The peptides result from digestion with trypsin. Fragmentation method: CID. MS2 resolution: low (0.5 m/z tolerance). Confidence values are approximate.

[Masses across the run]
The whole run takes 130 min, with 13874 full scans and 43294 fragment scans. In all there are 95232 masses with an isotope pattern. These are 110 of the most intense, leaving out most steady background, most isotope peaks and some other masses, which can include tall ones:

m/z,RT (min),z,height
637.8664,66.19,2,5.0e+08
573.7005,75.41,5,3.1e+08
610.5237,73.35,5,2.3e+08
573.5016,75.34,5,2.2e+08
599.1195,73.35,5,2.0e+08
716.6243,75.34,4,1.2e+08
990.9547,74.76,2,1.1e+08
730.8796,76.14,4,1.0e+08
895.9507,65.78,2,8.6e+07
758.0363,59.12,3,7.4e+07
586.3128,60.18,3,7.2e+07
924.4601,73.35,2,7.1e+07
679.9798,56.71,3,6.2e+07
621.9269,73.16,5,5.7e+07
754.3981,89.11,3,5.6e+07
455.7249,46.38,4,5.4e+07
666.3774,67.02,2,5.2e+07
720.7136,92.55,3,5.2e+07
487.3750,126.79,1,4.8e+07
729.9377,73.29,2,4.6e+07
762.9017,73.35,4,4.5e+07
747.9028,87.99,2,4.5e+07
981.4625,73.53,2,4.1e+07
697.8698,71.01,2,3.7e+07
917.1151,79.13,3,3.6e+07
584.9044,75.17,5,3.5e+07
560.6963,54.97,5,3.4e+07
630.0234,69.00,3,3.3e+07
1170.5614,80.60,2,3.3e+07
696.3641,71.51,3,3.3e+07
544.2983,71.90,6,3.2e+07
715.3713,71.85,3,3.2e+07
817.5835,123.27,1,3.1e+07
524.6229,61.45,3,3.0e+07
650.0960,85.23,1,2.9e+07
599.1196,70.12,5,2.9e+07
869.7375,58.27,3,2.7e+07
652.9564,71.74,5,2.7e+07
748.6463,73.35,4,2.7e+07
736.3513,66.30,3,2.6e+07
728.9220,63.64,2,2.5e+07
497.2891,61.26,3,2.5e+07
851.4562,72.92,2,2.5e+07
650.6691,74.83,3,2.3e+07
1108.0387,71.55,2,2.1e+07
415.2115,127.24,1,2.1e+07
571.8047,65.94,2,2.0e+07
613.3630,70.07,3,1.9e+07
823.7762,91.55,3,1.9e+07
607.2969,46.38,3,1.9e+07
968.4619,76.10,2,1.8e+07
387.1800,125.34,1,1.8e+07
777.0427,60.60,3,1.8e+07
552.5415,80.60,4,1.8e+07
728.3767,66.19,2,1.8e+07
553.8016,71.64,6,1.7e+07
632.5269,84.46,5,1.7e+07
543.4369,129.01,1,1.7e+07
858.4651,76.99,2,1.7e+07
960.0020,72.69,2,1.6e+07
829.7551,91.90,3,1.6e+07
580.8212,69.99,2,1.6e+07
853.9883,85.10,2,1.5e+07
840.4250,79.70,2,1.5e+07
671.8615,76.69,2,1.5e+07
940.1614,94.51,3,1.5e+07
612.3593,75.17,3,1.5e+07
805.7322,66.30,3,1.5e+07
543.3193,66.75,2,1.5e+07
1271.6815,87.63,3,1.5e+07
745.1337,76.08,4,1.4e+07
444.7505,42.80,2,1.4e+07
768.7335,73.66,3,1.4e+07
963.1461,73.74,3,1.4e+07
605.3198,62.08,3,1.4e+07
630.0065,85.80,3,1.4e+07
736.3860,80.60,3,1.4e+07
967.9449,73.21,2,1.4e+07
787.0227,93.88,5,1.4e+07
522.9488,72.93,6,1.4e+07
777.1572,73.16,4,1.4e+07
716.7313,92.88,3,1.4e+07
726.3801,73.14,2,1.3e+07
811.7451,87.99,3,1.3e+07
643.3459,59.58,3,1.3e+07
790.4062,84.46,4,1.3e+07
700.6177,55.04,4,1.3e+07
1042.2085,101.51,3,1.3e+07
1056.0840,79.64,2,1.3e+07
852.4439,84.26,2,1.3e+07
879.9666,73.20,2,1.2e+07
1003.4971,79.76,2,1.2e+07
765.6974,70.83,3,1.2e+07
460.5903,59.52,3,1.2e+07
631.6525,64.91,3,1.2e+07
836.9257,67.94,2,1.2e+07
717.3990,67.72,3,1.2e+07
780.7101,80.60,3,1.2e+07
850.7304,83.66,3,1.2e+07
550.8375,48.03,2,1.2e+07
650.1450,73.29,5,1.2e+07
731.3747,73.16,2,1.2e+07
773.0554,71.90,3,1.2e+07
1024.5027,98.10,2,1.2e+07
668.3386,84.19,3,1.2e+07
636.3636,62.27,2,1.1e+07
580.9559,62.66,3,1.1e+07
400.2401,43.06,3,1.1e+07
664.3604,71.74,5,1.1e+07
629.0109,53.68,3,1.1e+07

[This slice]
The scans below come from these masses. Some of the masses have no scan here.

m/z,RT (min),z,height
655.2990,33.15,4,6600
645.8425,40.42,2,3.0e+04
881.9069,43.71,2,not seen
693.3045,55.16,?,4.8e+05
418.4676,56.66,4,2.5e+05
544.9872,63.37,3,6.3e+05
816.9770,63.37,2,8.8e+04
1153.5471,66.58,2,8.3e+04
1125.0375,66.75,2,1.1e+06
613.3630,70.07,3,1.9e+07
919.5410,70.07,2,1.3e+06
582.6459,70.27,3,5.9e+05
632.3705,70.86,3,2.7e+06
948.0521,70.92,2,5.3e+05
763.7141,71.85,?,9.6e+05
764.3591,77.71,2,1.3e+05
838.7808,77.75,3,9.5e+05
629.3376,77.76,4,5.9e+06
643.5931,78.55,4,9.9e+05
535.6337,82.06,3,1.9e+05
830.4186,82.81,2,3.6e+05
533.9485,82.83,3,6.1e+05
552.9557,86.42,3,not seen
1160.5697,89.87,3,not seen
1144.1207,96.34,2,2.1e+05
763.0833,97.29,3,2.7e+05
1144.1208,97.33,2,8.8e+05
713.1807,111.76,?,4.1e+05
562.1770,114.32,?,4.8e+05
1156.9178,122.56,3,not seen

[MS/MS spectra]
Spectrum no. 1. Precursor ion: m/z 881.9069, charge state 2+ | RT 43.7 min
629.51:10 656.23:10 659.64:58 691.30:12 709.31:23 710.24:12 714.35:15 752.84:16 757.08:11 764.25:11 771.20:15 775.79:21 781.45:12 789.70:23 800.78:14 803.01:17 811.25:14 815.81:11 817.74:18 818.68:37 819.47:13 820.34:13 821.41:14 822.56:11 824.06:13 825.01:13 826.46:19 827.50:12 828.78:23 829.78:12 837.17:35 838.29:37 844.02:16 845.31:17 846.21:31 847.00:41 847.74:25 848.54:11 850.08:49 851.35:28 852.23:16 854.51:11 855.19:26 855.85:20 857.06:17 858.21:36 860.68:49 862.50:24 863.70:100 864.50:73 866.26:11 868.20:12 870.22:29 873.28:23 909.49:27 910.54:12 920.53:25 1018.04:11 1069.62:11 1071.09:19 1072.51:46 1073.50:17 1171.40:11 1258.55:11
Assigned peaks: y6 (709.31), y7 +E (838.29), y8 +A (909.49), y9 +Y (1072.51), y10 +V (1171.40), y11 +S (1258.55), b7 (691.30), y6 isotope (710.24), y8 isotope (910.54), y9 isotope (1073.50)
Best hit: ANTMSSVYAESFRGDK
Chance of being right: 0.99
Close rivals: n/a

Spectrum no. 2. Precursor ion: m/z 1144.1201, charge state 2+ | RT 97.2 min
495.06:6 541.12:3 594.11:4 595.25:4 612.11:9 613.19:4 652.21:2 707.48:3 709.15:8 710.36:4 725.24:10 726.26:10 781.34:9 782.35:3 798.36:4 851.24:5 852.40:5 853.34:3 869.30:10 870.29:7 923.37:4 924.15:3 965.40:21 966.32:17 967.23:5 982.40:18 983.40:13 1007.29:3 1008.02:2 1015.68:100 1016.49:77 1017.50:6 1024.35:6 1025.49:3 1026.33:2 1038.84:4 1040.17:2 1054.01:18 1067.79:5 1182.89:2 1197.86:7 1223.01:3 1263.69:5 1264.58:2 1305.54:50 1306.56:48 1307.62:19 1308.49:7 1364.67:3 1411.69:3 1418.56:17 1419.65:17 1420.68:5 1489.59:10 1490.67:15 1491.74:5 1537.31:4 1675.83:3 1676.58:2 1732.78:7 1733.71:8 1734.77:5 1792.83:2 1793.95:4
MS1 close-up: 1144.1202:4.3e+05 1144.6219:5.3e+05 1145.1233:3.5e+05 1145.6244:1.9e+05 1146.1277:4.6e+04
Assigned peaks: y4 (495.06), y6 +DV (709.15), y9 +TTL (1024.35), y12 +PAL (1305.54), y13 +L (1418.56), y14 +A (1489.59), y16 +GW (1732.78), y19++ +PSL (1015.68), b6 (612.11), b7 +W (798.36), b8 +A (869.30), b9 +L (982.40), b12 +PAL (1263.69), b13 +T (1364.67), b17 (1792.83), y9-NH3 (1007.29), b8-H2O (851.24), b6 isotope (613.19), b8 isotope (870.29), b9 isotope (983.40), y9 isotope (1025.49), b12 isotope (1264.58), y12 isotope (1306.56), y13 isotope (1419.65), y16 isotope (1733.71)
Best hit: [Carbamidomethyl]-SLPSLGWALPALTTLDVSFNK
Chance of being right: 0.65
Close rivals: none of these (0.35)

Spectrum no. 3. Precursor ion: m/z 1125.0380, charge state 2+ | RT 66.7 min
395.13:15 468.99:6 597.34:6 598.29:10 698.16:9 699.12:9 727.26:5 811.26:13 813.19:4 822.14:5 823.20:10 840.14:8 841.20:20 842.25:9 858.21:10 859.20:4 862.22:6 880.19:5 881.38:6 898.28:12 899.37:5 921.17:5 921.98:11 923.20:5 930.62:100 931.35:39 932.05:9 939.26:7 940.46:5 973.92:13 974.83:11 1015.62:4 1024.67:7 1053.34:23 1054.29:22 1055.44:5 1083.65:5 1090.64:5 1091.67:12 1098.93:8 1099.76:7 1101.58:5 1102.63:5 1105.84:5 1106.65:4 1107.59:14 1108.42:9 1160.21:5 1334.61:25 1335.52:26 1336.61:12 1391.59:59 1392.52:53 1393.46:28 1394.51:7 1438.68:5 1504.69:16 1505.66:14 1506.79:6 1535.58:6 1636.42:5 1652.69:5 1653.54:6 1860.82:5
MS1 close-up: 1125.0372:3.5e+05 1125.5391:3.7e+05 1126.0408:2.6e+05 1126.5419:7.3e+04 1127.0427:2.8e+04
Assigned peaks: y3 +YGR (395.13), y5 +SD (597.34), y6 +T (698.16), y7 +L (811.26), y8 +Q (939.26), y9 +N (1053.34), y12 +PLA (1334.61), y13 +G (1391.59), y14 +L (1504.69), y17++ +PEE (930.62), y18++ +S (973.92), y19++ +T (1024.67), b8 (858.21), b14 (1438.68), b16 +LT (1652.69), b5-H2O (468.99), b6-H2O (598.29), b7-H2O (727.26), b8-H2O (840.14), b8-NH3 (841.20), b9-NH3 (898.28), b8-NH3 isotope (842.25), b8 isotope (859.20), b9-NH3 isotope (899.37), y12 isotope (1335.52), y13 isotope (1392.52), y14 isotope (1505.66), b16 isotope (1653.54)
Best hit: SNTSPEELGPLANQLTSDYGR
Chance of being right: 0.99
Close rivals: n/a

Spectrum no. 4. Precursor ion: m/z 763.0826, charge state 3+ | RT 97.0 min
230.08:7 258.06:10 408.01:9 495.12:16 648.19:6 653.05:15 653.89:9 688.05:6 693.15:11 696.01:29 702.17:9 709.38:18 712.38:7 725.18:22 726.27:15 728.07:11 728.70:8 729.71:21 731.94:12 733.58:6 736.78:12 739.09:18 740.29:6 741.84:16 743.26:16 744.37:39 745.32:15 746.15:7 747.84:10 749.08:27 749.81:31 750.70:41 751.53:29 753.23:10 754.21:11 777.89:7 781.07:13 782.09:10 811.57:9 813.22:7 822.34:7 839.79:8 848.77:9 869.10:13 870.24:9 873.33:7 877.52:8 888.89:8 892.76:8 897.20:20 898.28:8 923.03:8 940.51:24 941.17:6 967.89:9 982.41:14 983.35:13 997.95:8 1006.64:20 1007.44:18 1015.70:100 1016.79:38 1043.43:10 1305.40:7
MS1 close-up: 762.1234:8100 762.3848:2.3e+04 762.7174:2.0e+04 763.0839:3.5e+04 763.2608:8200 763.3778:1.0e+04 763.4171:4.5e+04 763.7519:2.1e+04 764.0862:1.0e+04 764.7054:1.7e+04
Assigned peaks: y3 +FNK (408.01), y4 +S (495.12), y6 +DV (709.38), y7 +L (822.34), y12 (1305.40), y19++ (1015.70), b2 +[Carbamidomethyl]-SL (258.06), b9 (982.41), b14++ (733.58), b17++ +LDV (897.20), b18++ +S (940.51), b15-H2O++ (781.07), a2 (230.08)
Best hit: [Carbamidomethyl]-SLPSLGWALPALTTLDVSFNK
Chance of being right: 0.35
Close rivals: none of these (0.65)

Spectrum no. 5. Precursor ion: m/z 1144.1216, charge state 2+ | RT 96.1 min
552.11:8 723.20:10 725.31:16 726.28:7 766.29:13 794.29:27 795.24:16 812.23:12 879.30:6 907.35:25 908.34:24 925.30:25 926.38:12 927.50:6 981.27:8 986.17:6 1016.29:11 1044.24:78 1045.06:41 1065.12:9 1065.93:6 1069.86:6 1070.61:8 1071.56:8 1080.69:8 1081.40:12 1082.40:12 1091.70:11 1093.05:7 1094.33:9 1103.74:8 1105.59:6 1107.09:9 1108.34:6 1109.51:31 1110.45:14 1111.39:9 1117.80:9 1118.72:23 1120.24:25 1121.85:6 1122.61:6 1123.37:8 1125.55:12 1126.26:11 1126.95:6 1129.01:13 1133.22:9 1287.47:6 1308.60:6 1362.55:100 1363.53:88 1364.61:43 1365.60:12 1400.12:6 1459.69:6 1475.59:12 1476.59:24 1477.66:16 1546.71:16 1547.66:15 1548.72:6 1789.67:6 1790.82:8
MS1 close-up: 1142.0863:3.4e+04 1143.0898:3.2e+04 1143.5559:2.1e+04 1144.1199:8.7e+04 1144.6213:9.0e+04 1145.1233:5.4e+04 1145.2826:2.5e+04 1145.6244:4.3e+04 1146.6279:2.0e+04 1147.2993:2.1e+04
Assigned peaks: y6 (766.29), y7 +L (879.30), y9 +TT (1081.40), y12 +PAL (1362.55), y13 +L (1475.59), y14 +A (1546.71), y16 +GW (1789.67), y19++ +PSL (1044.24), b8 (812.23), b9 +L (925.30), y20-H2O++ (1091.70), b7-H2O (723.20), b8-H2O (794.29), b9-H2O (907.35), b8-H2O isotope (795.24), b9 isotope (926.38), y12 isotope (1363.53), y14 isotope (1547.66), y16 isotope (1790.82)
Best hit: SLPSLGWALPALTTLD[Carbamidomethyl]VSFNK
Chance of being right: 0.30
Close rivals: SLPSLGWALPALTTLDVSFNK[Carbamidomethyl] (0.05); none of these (0.65)
Same sequence; the site is what is uncertain.

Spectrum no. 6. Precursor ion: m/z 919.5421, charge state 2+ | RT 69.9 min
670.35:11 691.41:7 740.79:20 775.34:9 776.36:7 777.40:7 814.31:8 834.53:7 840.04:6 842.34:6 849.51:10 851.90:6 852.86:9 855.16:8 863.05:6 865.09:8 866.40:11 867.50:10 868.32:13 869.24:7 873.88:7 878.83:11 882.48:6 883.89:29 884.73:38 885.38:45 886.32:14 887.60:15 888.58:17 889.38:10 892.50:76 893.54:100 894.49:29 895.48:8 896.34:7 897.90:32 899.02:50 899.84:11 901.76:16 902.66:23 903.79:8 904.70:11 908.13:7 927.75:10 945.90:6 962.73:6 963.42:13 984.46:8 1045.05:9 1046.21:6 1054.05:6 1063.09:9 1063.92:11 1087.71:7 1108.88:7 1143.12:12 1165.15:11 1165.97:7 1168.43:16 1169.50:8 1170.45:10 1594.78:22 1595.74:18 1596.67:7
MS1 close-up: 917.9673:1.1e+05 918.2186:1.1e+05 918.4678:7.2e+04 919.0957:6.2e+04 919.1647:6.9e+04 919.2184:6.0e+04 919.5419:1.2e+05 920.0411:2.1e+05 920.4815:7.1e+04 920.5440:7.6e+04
Assigned peaks: y6 (670.35), y8 +ND (899.02), y10 +RD (1170.45), y15++ (863.05), b10 (1168.43), b14 (1594.78), y8-NH3 (882.48), y8 isotope (899.84), b10 isotope (1169.50), b14 isotope (1595.74)
Best hit: LQILSLRDNDLISLPK
Chance of being right: 0.90
Close rivals: n/a

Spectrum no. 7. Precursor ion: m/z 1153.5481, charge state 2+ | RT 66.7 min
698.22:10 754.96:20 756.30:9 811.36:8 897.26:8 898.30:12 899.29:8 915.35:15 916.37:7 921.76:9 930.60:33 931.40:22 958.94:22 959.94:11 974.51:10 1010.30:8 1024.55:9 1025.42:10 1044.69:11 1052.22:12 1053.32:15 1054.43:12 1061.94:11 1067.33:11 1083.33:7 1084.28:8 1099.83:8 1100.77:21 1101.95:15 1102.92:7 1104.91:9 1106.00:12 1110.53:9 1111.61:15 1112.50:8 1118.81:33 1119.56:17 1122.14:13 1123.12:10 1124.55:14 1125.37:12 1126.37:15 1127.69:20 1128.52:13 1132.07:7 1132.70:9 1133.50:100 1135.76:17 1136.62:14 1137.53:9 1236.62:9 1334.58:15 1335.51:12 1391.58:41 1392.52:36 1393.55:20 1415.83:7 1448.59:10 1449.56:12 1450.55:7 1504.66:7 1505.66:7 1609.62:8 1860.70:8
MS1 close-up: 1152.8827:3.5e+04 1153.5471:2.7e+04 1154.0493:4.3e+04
Assigned peaks: y6 (698.22), y7 +L (811.36), y9 +NQ (1053.32), y10 +A (1124.55), y12 +PL (1334.58), y13 +G (1391.58), y14 +L (1504.66), y17++ +PEE (930.60), y19++ +TS (1024.55), b8 (915.35), b8-H2O (897.26), b8-NH3 (898.30), b8-NH3 isotope (899.29), b8 isotope (916.37), y9 isotope (1054.43), y10 isotope (1125.37), y12 isotope (1335.51), y13 isotope (1392.52), y14 isotope (1505.66)
Best hit: [Carbamidomethyl]-SNTSPEELGPLANQLTSDYGR
Chance of being right: 0.25
Close rivals: none of these (0.75)

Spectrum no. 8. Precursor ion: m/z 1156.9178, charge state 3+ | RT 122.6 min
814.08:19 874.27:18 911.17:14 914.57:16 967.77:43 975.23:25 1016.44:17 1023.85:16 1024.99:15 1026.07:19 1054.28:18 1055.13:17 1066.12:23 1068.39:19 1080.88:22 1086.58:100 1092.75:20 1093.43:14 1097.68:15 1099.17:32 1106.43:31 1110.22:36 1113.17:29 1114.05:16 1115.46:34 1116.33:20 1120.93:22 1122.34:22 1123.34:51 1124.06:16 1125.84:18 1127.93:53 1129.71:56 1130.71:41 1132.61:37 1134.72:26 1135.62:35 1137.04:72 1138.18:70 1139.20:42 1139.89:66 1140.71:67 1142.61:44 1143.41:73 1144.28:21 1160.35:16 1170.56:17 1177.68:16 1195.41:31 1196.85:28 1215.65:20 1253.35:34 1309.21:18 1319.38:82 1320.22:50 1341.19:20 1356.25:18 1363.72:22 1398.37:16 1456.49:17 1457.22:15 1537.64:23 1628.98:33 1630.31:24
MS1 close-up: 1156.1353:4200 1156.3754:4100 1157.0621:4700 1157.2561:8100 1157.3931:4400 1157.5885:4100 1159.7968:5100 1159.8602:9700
Assigned peaks: y20++ (1137.04), y24++ (1319.38), y27++ +TSS (1457.22), y30++ +PSC[Carbamidomethyl] (1628.98), y30+++ (1086.58), b12 (1195.41), b18++ (967.77)
Best hit: PNPSC[Carbamidomethyl]TSSPGPLPEEIRNLLADVETFVADTLK with an M+1 precursor
Chance of being right: 0.40
Close rivals: none of these (0.60)

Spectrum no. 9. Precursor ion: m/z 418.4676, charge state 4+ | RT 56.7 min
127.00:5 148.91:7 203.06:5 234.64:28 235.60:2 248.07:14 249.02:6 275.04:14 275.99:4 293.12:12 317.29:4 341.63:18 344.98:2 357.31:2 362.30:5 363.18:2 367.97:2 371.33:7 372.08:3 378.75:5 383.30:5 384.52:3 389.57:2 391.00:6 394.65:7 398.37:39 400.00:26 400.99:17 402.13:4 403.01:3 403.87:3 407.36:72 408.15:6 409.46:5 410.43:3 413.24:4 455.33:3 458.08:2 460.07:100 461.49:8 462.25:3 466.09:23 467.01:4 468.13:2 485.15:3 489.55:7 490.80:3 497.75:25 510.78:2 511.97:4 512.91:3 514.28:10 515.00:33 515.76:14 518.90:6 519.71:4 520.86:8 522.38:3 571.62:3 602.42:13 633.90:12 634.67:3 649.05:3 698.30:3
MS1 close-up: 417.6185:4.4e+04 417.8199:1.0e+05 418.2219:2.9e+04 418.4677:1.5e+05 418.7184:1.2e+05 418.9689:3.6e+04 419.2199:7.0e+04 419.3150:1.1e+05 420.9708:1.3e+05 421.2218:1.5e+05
Assigned peaks: y4++ (234.64), y9+++ (341.63), y11++ +DE (633.90), y12+++ +E (466.09), y13+++ +F (515.00), b7++ (460.07), b10++ +GLD (602.42), a2 (248.07)
Best hit: [Carbamidomethyl]-AFEDELRGLDAHLK
Chance of being right: 0.85
Close rivals: none of these (0.15)

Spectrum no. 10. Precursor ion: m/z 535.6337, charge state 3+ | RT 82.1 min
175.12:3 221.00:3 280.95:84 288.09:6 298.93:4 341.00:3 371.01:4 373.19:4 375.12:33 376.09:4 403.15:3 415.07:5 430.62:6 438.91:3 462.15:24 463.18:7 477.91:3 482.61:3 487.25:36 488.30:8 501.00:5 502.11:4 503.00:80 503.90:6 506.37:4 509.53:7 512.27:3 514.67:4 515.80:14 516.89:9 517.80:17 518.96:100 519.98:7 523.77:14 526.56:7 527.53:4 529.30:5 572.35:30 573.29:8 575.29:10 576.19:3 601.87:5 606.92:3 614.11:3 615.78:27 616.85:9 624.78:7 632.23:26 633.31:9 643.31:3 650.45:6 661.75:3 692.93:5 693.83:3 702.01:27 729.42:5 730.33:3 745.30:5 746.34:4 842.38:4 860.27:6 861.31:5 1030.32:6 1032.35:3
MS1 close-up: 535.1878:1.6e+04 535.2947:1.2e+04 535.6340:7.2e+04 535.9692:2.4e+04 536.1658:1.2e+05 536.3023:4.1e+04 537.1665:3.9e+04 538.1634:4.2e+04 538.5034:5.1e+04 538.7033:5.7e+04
Assigned peaks: y2 +LR (288.09), y3 +S (375.12), y4 +S (462.15), y5 +L (575.29), y6 +G (632.23), y7 +L (745.30), y7++ (373.19), y11++ (601.87), y13++ +VT (702.01), b4 (403.15), b7 +VQV (729.42), b8 +M (860.27), b9++ +L (487.25), b10++ +G (515.80), b11++ +L (572.35), b12++ +S (615.78), b8-H2O (842.38), y3 isotope (376.09), y4 isotope (463.18), y5 isotope (576.19), y6 isotope (633.31), b7 isotope (730.33)
Best hit: AMVTVQVMLGLSSLR
Chance of being right: 0.99
Close rivals: n/a

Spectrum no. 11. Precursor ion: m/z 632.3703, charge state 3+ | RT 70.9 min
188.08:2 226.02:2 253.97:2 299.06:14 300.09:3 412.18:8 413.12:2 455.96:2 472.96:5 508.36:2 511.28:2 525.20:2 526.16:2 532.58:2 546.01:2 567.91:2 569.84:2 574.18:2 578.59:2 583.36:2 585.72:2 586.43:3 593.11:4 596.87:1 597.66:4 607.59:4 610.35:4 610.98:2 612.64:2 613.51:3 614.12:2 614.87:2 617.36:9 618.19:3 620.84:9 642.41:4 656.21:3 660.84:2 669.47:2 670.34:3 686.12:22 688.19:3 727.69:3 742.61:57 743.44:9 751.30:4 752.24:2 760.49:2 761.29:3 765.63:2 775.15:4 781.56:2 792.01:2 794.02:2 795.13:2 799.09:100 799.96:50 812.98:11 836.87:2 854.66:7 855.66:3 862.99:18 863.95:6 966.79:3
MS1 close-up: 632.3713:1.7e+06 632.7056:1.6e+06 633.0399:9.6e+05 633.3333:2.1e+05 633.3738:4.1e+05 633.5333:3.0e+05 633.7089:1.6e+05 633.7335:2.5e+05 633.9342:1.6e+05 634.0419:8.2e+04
Assigned peaks: y11++ (642.41), y12++ +S (686.12), y13++ +L (742.61), y14++ +I (799.09), y15++ +Q (862.99), b2 +[Carbamidomethyl]-LQ (299.06), b3 +I (412.18), b10++ (613.51), b3 isotope (413.12)
Best hit: [Carbamidomethyl]-LQILSLRDNDLISLPK
Chance of being right: 0.85
Close rivals: none of these (0.15)

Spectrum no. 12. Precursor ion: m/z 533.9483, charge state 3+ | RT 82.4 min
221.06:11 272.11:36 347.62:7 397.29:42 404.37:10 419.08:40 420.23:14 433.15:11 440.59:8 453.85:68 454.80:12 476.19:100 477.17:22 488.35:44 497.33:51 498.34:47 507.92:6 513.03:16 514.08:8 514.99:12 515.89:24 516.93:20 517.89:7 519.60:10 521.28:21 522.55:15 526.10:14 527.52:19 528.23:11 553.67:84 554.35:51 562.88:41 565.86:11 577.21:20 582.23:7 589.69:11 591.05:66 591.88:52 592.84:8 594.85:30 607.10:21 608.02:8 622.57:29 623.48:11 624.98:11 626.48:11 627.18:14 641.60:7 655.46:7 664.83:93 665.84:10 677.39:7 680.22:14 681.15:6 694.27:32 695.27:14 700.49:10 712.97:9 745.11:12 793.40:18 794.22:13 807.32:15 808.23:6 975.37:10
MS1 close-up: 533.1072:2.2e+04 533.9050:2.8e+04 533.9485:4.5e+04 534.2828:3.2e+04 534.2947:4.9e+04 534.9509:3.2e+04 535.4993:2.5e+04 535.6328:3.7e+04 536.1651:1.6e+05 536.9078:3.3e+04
Assigned peaks: y2 +PR (272.11), y3 +F (419.08), y4 +G (476.19), y5 +M (607.10), y6 +S (694.27), y6++ (347.62), y7 +L (807.32), y7++ (404.37), b7 (680.22), b8 +L (793.40), b8++ (397.29), b9++ +L (453.85), b10++ +S (497.33), b11++ +M (562.88), b12++ +G (591.05), b13++ +F (664.83), y6-NH3 (677.39), b10-H2O++ (488.35), b12-H2O++ (582.23), precursor-H2O+++ (528.23), y3 isotope (420.23), y4 isotope (477.17), y5 isotope (608.02), b7 isotope (681.15), y6 isotope (695.27), y7 isotope (808.23)
Best hit: HGSALDVLLSMGFPR
Chance of being right: 0.99
Close rivals: n/a

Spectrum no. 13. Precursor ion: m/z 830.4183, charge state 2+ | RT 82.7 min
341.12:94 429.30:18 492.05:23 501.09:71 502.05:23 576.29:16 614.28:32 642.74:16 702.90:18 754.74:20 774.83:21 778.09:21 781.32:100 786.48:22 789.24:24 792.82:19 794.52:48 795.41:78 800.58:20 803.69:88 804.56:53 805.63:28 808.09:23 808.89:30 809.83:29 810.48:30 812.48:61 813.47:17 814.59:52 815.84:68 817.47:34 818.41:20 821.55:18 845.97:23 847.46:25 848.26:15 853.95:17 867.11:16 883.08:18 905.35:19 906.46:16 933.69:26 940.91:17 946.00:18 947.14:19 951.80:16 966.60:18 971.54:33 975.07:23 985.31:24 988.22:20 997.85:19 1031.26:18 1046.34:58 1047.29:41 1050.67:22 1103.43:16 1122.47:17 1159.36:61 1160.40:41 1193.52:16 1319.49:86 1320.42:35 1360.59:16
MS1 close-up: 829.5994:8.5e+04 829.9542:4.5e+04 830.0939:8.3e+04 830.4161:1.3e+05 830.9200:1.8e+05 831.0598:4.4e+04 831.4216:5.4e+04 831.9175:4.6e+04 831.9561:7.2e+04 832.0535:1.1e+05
Assigned peaks: y3 +PPK (341.12), y4 +C[Carbamidomethyl] (501.09), y5 +L (614.28), y8 +EEV (971.54), y11 +EFL (1360.59), b3 +[Carbamidomethyl]-IEE (429.30), b4 +F (576.29), b7 +LEE (947.14), b8 +V (1046.34), b9 +L (1159.36), b10 +C[Carbamidomethyl] (1319.49), precursor-H2O++ (821.55), y4 isotope (502.05), b8 isotope (1047.29), b9 isotope (1160.40), b10 isotope (1320.42)
Best hit: [Carbamidomethyl]-IEEFLEEVLC[Carbamidomethyl]PPK
Chance of being right: 0.75
Close rivals: none of these (0.25)

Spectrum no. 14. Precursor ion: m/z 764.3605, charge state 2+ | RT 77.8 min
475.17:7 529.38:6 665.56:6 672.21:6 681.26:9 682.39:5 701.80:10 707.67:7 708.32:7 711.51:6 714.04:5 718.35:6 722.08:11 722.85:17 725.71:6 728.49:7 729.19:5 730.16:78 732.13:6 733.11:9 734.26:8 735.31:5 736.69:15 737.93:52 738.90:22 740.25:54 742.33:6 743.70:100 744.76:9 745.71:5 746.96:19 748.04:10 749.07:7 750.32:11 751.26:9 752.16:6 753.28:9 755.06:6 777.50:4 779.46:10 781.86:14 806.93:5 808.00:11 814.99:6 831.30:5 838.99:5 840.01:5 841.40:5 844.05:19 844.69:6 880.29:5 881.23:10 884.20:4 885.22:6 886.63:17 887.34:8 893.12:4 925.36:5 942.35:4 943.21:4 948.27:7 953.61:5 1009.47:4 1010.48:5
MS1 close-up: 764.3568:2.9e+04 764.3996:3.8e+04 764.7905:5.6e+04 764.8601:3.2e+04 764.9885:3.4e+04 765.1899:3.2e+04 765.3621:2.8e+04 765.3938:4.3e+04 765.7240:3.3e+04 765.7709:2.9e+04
Assigned peaks: y4 (475.17), y8 (1009.47)
Best hit: [Carbamidomethyl]-AGFWEEFESLQK
Chance of being right: 0.30
Close rivals: none of these (0.70)

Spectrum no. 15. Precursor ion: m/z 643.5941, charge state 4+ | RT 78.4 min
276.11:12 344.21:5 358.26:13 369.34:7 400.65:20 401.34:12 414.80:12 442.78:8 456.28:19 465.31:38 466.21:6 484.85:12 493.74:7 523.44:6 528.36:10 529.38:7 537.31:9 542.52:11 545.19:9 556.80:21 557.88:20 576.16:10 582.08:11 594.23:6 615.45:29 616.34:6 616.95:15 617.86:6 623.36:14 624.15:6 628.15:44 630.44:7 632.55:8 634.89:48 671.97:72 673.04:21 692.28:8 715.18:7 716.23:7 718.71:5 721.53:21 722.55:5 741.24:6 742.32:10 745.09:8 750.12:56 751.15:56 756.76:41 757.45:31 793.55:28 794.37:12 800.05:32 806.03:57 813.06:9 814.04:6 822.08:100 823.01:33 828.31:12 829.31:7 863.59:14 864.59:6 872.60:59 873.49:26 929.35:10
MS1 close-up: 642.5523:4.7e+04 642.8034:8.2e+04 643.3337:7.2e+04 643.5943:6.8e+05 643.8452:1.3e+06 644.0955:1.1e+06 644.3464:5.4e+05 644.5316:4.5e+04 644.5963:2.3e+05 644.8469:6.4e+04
Assigned peaks: y12++ (721.53), y13++ +G (750.12), y14++ +S (793.55), y15++ +G (822.08), y16++ +T (872.60), b5 (715.18), b5++ (358.26), b6 +L (828.31), b6++ (414.80), b8++ +TG (493.74), b21+++ (800.05), y3-H2O (369.34), b3-NH3 (344.21), b9++ or b4-H2O (537.31), b11++ or y10++ (615.45), y11++ or b12++ (671.97), b7 or y17++ (929.35), b6 isotope (829.31)
Best hit: VFNH[Carbamidomethyl]C[Carbamidomethyl]LTGSGVIDWLVSNKLVR
Chance of being right: 0.50
Close rivals: [Carbamidomethyl]-VFNHC[Carbamidomethyl]LTGSGVIDWLVSNKLVR (0.25); none of these (0.25)
Same sequence; the site is what is uncertain.

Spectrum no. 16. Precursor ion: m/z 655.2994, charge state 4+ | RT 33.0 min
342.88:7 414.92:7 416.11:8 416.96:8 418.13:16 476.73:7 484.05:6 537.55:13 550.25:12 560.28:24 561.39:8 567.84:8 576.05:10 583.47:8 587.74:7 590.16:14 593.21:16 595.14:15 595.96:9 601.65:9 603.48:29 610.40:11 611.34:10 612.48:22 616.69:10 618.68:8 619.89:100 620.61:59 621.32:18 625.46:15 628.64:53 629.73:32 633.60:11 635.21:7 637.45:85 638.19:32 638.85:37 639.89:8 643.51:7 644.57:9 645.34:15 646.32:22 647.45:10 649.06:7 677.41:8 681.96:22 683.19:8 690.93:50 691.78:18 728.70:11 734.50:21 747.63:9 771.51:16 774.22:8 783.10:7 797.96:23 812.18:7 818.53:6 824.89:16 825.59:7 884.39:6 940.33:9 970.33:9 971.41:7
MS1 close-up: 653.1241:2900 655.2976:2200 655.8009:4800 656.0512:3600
Assigned peaks: none
Best hit: none found

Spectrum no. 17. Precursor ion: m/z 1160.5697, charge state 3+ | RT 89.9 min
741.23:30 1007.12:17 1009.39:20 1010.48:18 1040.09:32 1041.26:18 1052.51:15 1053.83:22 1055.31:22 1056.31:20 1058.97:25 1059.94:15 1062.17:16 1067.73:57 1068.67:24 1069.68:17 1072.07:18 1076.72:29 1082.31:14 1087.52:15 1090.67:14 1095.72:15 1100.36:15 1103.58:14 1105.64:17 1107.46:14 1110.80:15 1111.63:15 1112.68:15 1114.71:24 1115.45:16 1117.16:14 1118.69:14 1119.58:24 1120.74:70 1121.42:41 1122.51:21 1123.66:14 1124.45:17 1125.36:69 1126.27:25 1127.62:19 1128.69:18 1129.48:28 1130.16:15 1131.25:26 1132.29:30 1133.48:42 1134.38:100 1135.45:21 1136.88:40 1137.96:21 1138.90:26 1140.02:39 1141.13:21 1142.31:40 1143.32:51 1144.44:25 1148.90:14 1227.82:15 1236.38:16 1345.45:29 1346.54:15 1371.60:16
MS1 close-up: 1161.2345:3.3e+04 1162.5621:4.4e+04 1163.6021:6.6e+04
Assigned peaks: none
Best hit: unknown

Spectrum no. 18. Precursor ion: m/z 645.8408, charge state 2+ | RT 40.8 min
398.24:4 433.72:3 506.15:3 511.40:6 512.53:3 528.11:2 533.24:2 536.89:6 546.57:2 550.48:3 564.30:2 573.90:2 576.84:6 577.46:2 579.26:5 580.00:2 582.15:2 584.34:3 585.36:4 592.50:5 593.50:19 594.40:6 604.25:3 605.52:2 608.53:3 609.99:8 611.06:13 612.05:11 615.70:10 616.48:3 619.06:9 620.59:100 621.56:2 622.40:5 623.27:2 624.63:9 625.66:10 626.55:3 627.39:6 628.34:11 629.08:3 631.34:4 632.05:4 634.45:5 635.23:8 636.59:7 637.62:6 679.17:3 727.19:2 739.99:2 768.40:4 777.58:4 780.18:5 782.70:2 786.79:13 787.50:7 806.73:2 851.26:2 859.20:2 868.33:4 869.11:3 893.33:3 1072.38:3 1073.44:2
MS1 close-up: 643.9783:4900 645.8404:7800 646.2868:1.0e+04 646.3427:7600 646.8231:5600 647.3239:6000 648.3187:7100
Assigned peaks: y6 (679.17), y7 +T (780.18), y8 +I (893.33), b3 +[Carbamidomethyl]-KIV (398.24), b4 +I (511.40), b9 (1072.38), b10++ +L (593.50), b4 isotope (512.53), b9 isotope (1073.44)
Best hit: [Carbamidomethyl]-KIVITDC[Carbamidomethyl]GQLS
Chance of being right: 0.65
Close rivals: none of these (0.35)

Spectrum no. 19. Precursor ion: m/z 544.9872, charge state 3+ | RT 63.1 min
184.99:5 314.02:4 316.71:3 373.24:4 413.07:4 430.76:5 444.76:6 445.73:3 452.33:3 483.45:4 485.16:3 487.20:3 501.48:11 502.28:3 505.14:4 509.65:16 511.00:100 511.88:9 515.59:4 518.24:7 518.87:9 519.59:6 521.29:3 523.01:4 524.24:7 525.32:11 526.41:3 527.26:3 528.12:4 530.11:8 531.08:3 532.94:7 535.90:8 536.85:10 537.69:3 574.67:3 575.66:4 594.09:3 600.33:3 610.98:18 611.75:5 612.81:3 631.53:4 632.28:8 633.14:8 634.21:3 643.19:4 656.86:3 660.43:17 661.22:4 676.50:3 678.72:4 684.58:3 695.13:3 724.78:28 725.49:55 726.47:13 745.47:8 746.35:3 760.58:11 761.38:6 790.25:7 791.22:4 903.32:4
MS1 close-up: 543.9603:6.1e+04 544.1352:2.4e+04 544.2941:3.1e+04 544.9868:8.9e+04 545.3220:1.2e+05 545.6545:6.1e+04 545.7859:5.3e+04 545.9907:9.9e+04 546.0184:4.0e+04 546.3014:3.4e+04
Assigned peaks: y5 (632.28), y6 +L (745.47), y10++ (610.98), y11++ +V (660.43), y12++ +E (724.78), y13++ +A (760.58), b2 +LA (184.99), b9++ (501.48), y6 isotope (746.35)
Best hit: LAEVGRVYLFLQPK
Chance of being right: 0.99
Close rivals: n/a

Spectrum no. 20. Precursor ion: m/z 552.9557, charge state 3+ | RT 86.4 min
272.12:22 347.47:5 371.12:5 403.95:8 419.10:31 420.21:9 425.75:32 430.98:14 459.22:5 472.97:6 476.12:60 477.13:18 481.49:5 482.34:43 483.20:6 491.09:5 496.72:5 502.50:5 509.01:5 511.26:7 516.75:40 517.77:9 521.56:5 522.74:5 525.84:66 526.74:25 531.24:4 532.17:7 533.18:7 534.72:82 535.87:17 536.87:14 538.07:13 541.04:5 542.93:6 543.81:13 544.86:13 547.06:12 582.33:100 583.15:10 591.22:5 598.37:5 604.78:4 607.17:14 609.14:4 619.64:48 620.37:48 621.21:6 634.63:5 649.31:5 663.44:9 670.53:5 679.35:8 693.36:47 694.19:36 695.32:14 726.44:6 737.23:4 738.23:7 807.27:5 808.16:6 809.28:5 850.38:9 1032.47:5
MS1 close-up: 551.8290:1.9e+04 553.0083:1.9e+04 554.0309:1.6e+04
Compared with scan 12, this peptide measures about 57.02 Da heavier. Recurring here: that scan's y2, y3, y4, y5, y6, y7 and y7++. Shifted by that mass, divided by the ion's charge: that scan's b7 to 737.23, b8 to 850.38, b8++ to 425.75, b9++ to 482.34, b10++ to 525.84.
Assigned peaks: y2 +PR (272.12), y3 +F (419.10), y4 +G (476.12), y5 +M (607.17), y6 +S (694.19), y7 +L (807.27), y7++ (403.95), b7 (737.23), b8 +L (850.38), b8++ (425.75), b9++ +L (482.34), b10++ +S (525.84), b11++ +M (591.22), b12++ +G (619.64), b13++ +F (693.36), b10-H2O (1032.47), b10-H2O++ (516.75), b11-H2O++ (582.33), precursor-H2O+++ (547.06), y3 isotope (420.21), y4 isotope (477.13), y6 isotope (695.32)
Best hit: [Carbamidomethyl]-HGSALDVLLSMGFPR
Chance of being right: 0.60
Close rivals: H[Carbamidomethyl]GSALDVLLSMGFPR (0.10); none of these (0.30)
Same sequence; the site is what is uncertain.

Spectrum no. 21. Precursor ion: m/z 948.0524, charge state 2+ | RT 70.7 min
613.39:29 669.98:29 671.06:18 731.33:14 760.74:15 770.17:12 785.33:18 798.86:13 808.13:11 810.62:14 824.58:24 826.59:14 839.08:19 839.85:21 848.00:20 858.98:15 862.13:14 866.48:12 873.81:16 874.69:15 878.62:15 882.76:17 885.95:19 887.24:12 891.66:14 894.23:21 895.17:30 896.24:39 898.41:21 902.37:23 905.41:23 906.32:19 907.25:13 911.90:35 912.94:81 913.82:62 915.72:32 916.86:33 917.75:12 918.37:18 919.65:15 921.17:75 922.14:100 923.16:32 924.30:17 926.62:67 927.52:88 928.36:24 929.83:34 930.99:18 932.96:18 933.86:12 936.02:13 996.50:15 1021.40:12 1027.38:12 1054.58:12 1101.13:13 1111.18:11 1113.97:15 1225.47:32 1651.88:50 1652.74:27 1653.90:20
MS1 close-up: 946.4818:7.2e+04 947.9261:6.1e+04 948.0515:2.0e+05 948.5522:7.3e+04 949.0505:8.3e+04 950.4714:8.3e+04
Relative to scan 6, this peptide measures about 57.02 Da heavier. Shifted by that mass, divided by the ion's charge: that scan's b10 to 1225.47, b14 to 1651.88, y15++ to 891.66.
Assigned peaks: y7 (785.33), y15++ (891.66), b7 (824.58), b8 +D[Carbamidomethyl] (996.50), b10 +ND (1225.47), b10++ (613.39), b14 (1651.88), b14 isotope (1652.74)
Best hit: LQILSLRD[Carbamidomethyl]NDLISLPK
Chance of being right: 0.70
Close rivals: none of these (0.30)

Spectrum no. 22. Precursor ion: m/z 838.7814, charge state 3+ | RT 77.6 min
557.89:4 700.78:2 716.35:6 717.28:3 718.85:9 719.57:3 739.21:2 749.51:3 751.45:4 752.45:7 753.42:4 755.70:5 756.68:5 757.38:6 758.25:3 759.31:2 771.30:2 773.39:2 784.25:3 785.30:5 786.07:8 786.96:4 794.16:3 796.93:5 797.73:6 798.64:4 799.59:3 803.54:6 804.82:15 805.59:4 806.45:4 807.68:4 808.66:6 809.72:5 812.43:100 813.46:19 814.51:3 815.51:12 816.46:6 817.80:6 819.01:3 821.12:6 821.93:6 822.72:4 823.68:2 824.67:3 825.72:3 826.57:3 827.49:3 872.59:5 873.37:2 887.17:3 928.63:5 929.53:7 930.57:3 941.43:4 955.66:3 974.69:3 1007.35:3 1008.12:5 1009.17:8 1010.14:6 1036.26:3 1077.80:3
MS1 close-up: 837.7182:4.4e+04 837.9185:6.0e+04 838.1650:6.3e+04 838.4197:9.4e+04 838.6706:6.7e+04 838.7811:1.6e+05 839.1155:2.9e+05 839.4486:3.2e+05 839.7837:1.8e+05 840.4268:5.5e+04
Assigned peaks: y7 (815.51), y8 +L (928.63), y18++ (1009.17), y19+++ +H (718.85), y7 isotope (816.46)
Best hit: VFNHC[Carbamidomethyl]LTGSGVIDWLVSNKLVR
Chance of being right: 0.90
Close rivals: n/a

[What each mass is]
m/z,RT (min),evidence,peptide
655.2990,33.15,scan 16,no label
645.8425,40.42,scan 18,[Carbamidomethyl]-KIVITDC[Carbamidomethyl]GQLS (uncertain)
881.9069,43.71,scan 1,ANTMSSVYAESFRGDK
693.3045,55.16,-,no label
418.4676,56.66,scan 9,[Carbamidomethyl]-AFEDELRGLDAHLK
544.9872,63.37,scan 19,LAEVGRVYLFLQPK
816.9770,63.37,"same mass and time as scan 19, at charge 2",LAEVGRVYLFLQPK
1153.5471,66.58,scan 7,[Carbamidomethyl]-SNTSPEELGPLANQLTSDYGR (only a guess)
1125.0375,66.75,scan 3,SNTSPEELGPLANQLTSDYGR
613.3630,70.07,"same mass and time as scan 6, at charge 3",LQILSLRDNDLISLPK
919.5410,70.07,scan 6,LQILSLRDNDLISLPK
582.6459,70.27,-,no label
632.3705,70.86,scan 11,[Carbamidomethyl]-LQILSLRDNDLISLPK
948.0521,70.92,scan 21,LQILSLRD[Carbamidomethyl]NDLISLPK (uncertain)
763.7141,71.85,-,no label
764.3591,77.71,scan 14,[Carbamidomethyl]-AGFWEEFESLQK (only a guess)
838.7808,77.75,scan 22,VFNHC[Carbamidomethyl]LTGSGVIDWLVSNKLVR
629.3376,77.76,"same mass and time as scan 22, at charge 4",VFNHC[Carbamidomethyl]LTGSGVIDWLVSNKLVR
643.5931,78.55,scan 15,VFNH[Carbamidomethyl]C[Carbamidomethyl]LTGSGVIDWLVSNKLVR (uncertain)
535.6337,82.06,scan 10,AMVTVQVMLGLSSLR
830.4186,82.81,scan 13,[Carbamidomethyl]-IEEFLEEVLC[Carbamidomethyl]PPK (uncertain)
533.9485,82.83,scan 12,HGSALDVLLSMGFPR
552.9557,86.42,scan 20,[Carbamidomethyl]-HGSALDVLLSMGFPR (uncertain)
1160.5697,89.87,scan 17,no label
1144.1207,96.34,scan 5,SLPSLGWALPALTTLD[Carbamidomethyl]VSFNK (only a guess)
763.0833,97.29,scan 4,[Carbamidomethyl]-SLPSLGWALPALTTLDVSFNK (only a guess)
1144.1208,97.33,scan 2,[Carbamidomethyl]-SLPSLGWALPALTTLDVSFNK (uncertain)
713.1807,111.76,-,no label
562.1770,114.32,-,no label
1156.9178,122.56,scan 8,PNPSC[Carbamidomethyl]TSSPGPLPEEIRNLLADVETFVADTLK with an M+1 precursor (only a guess)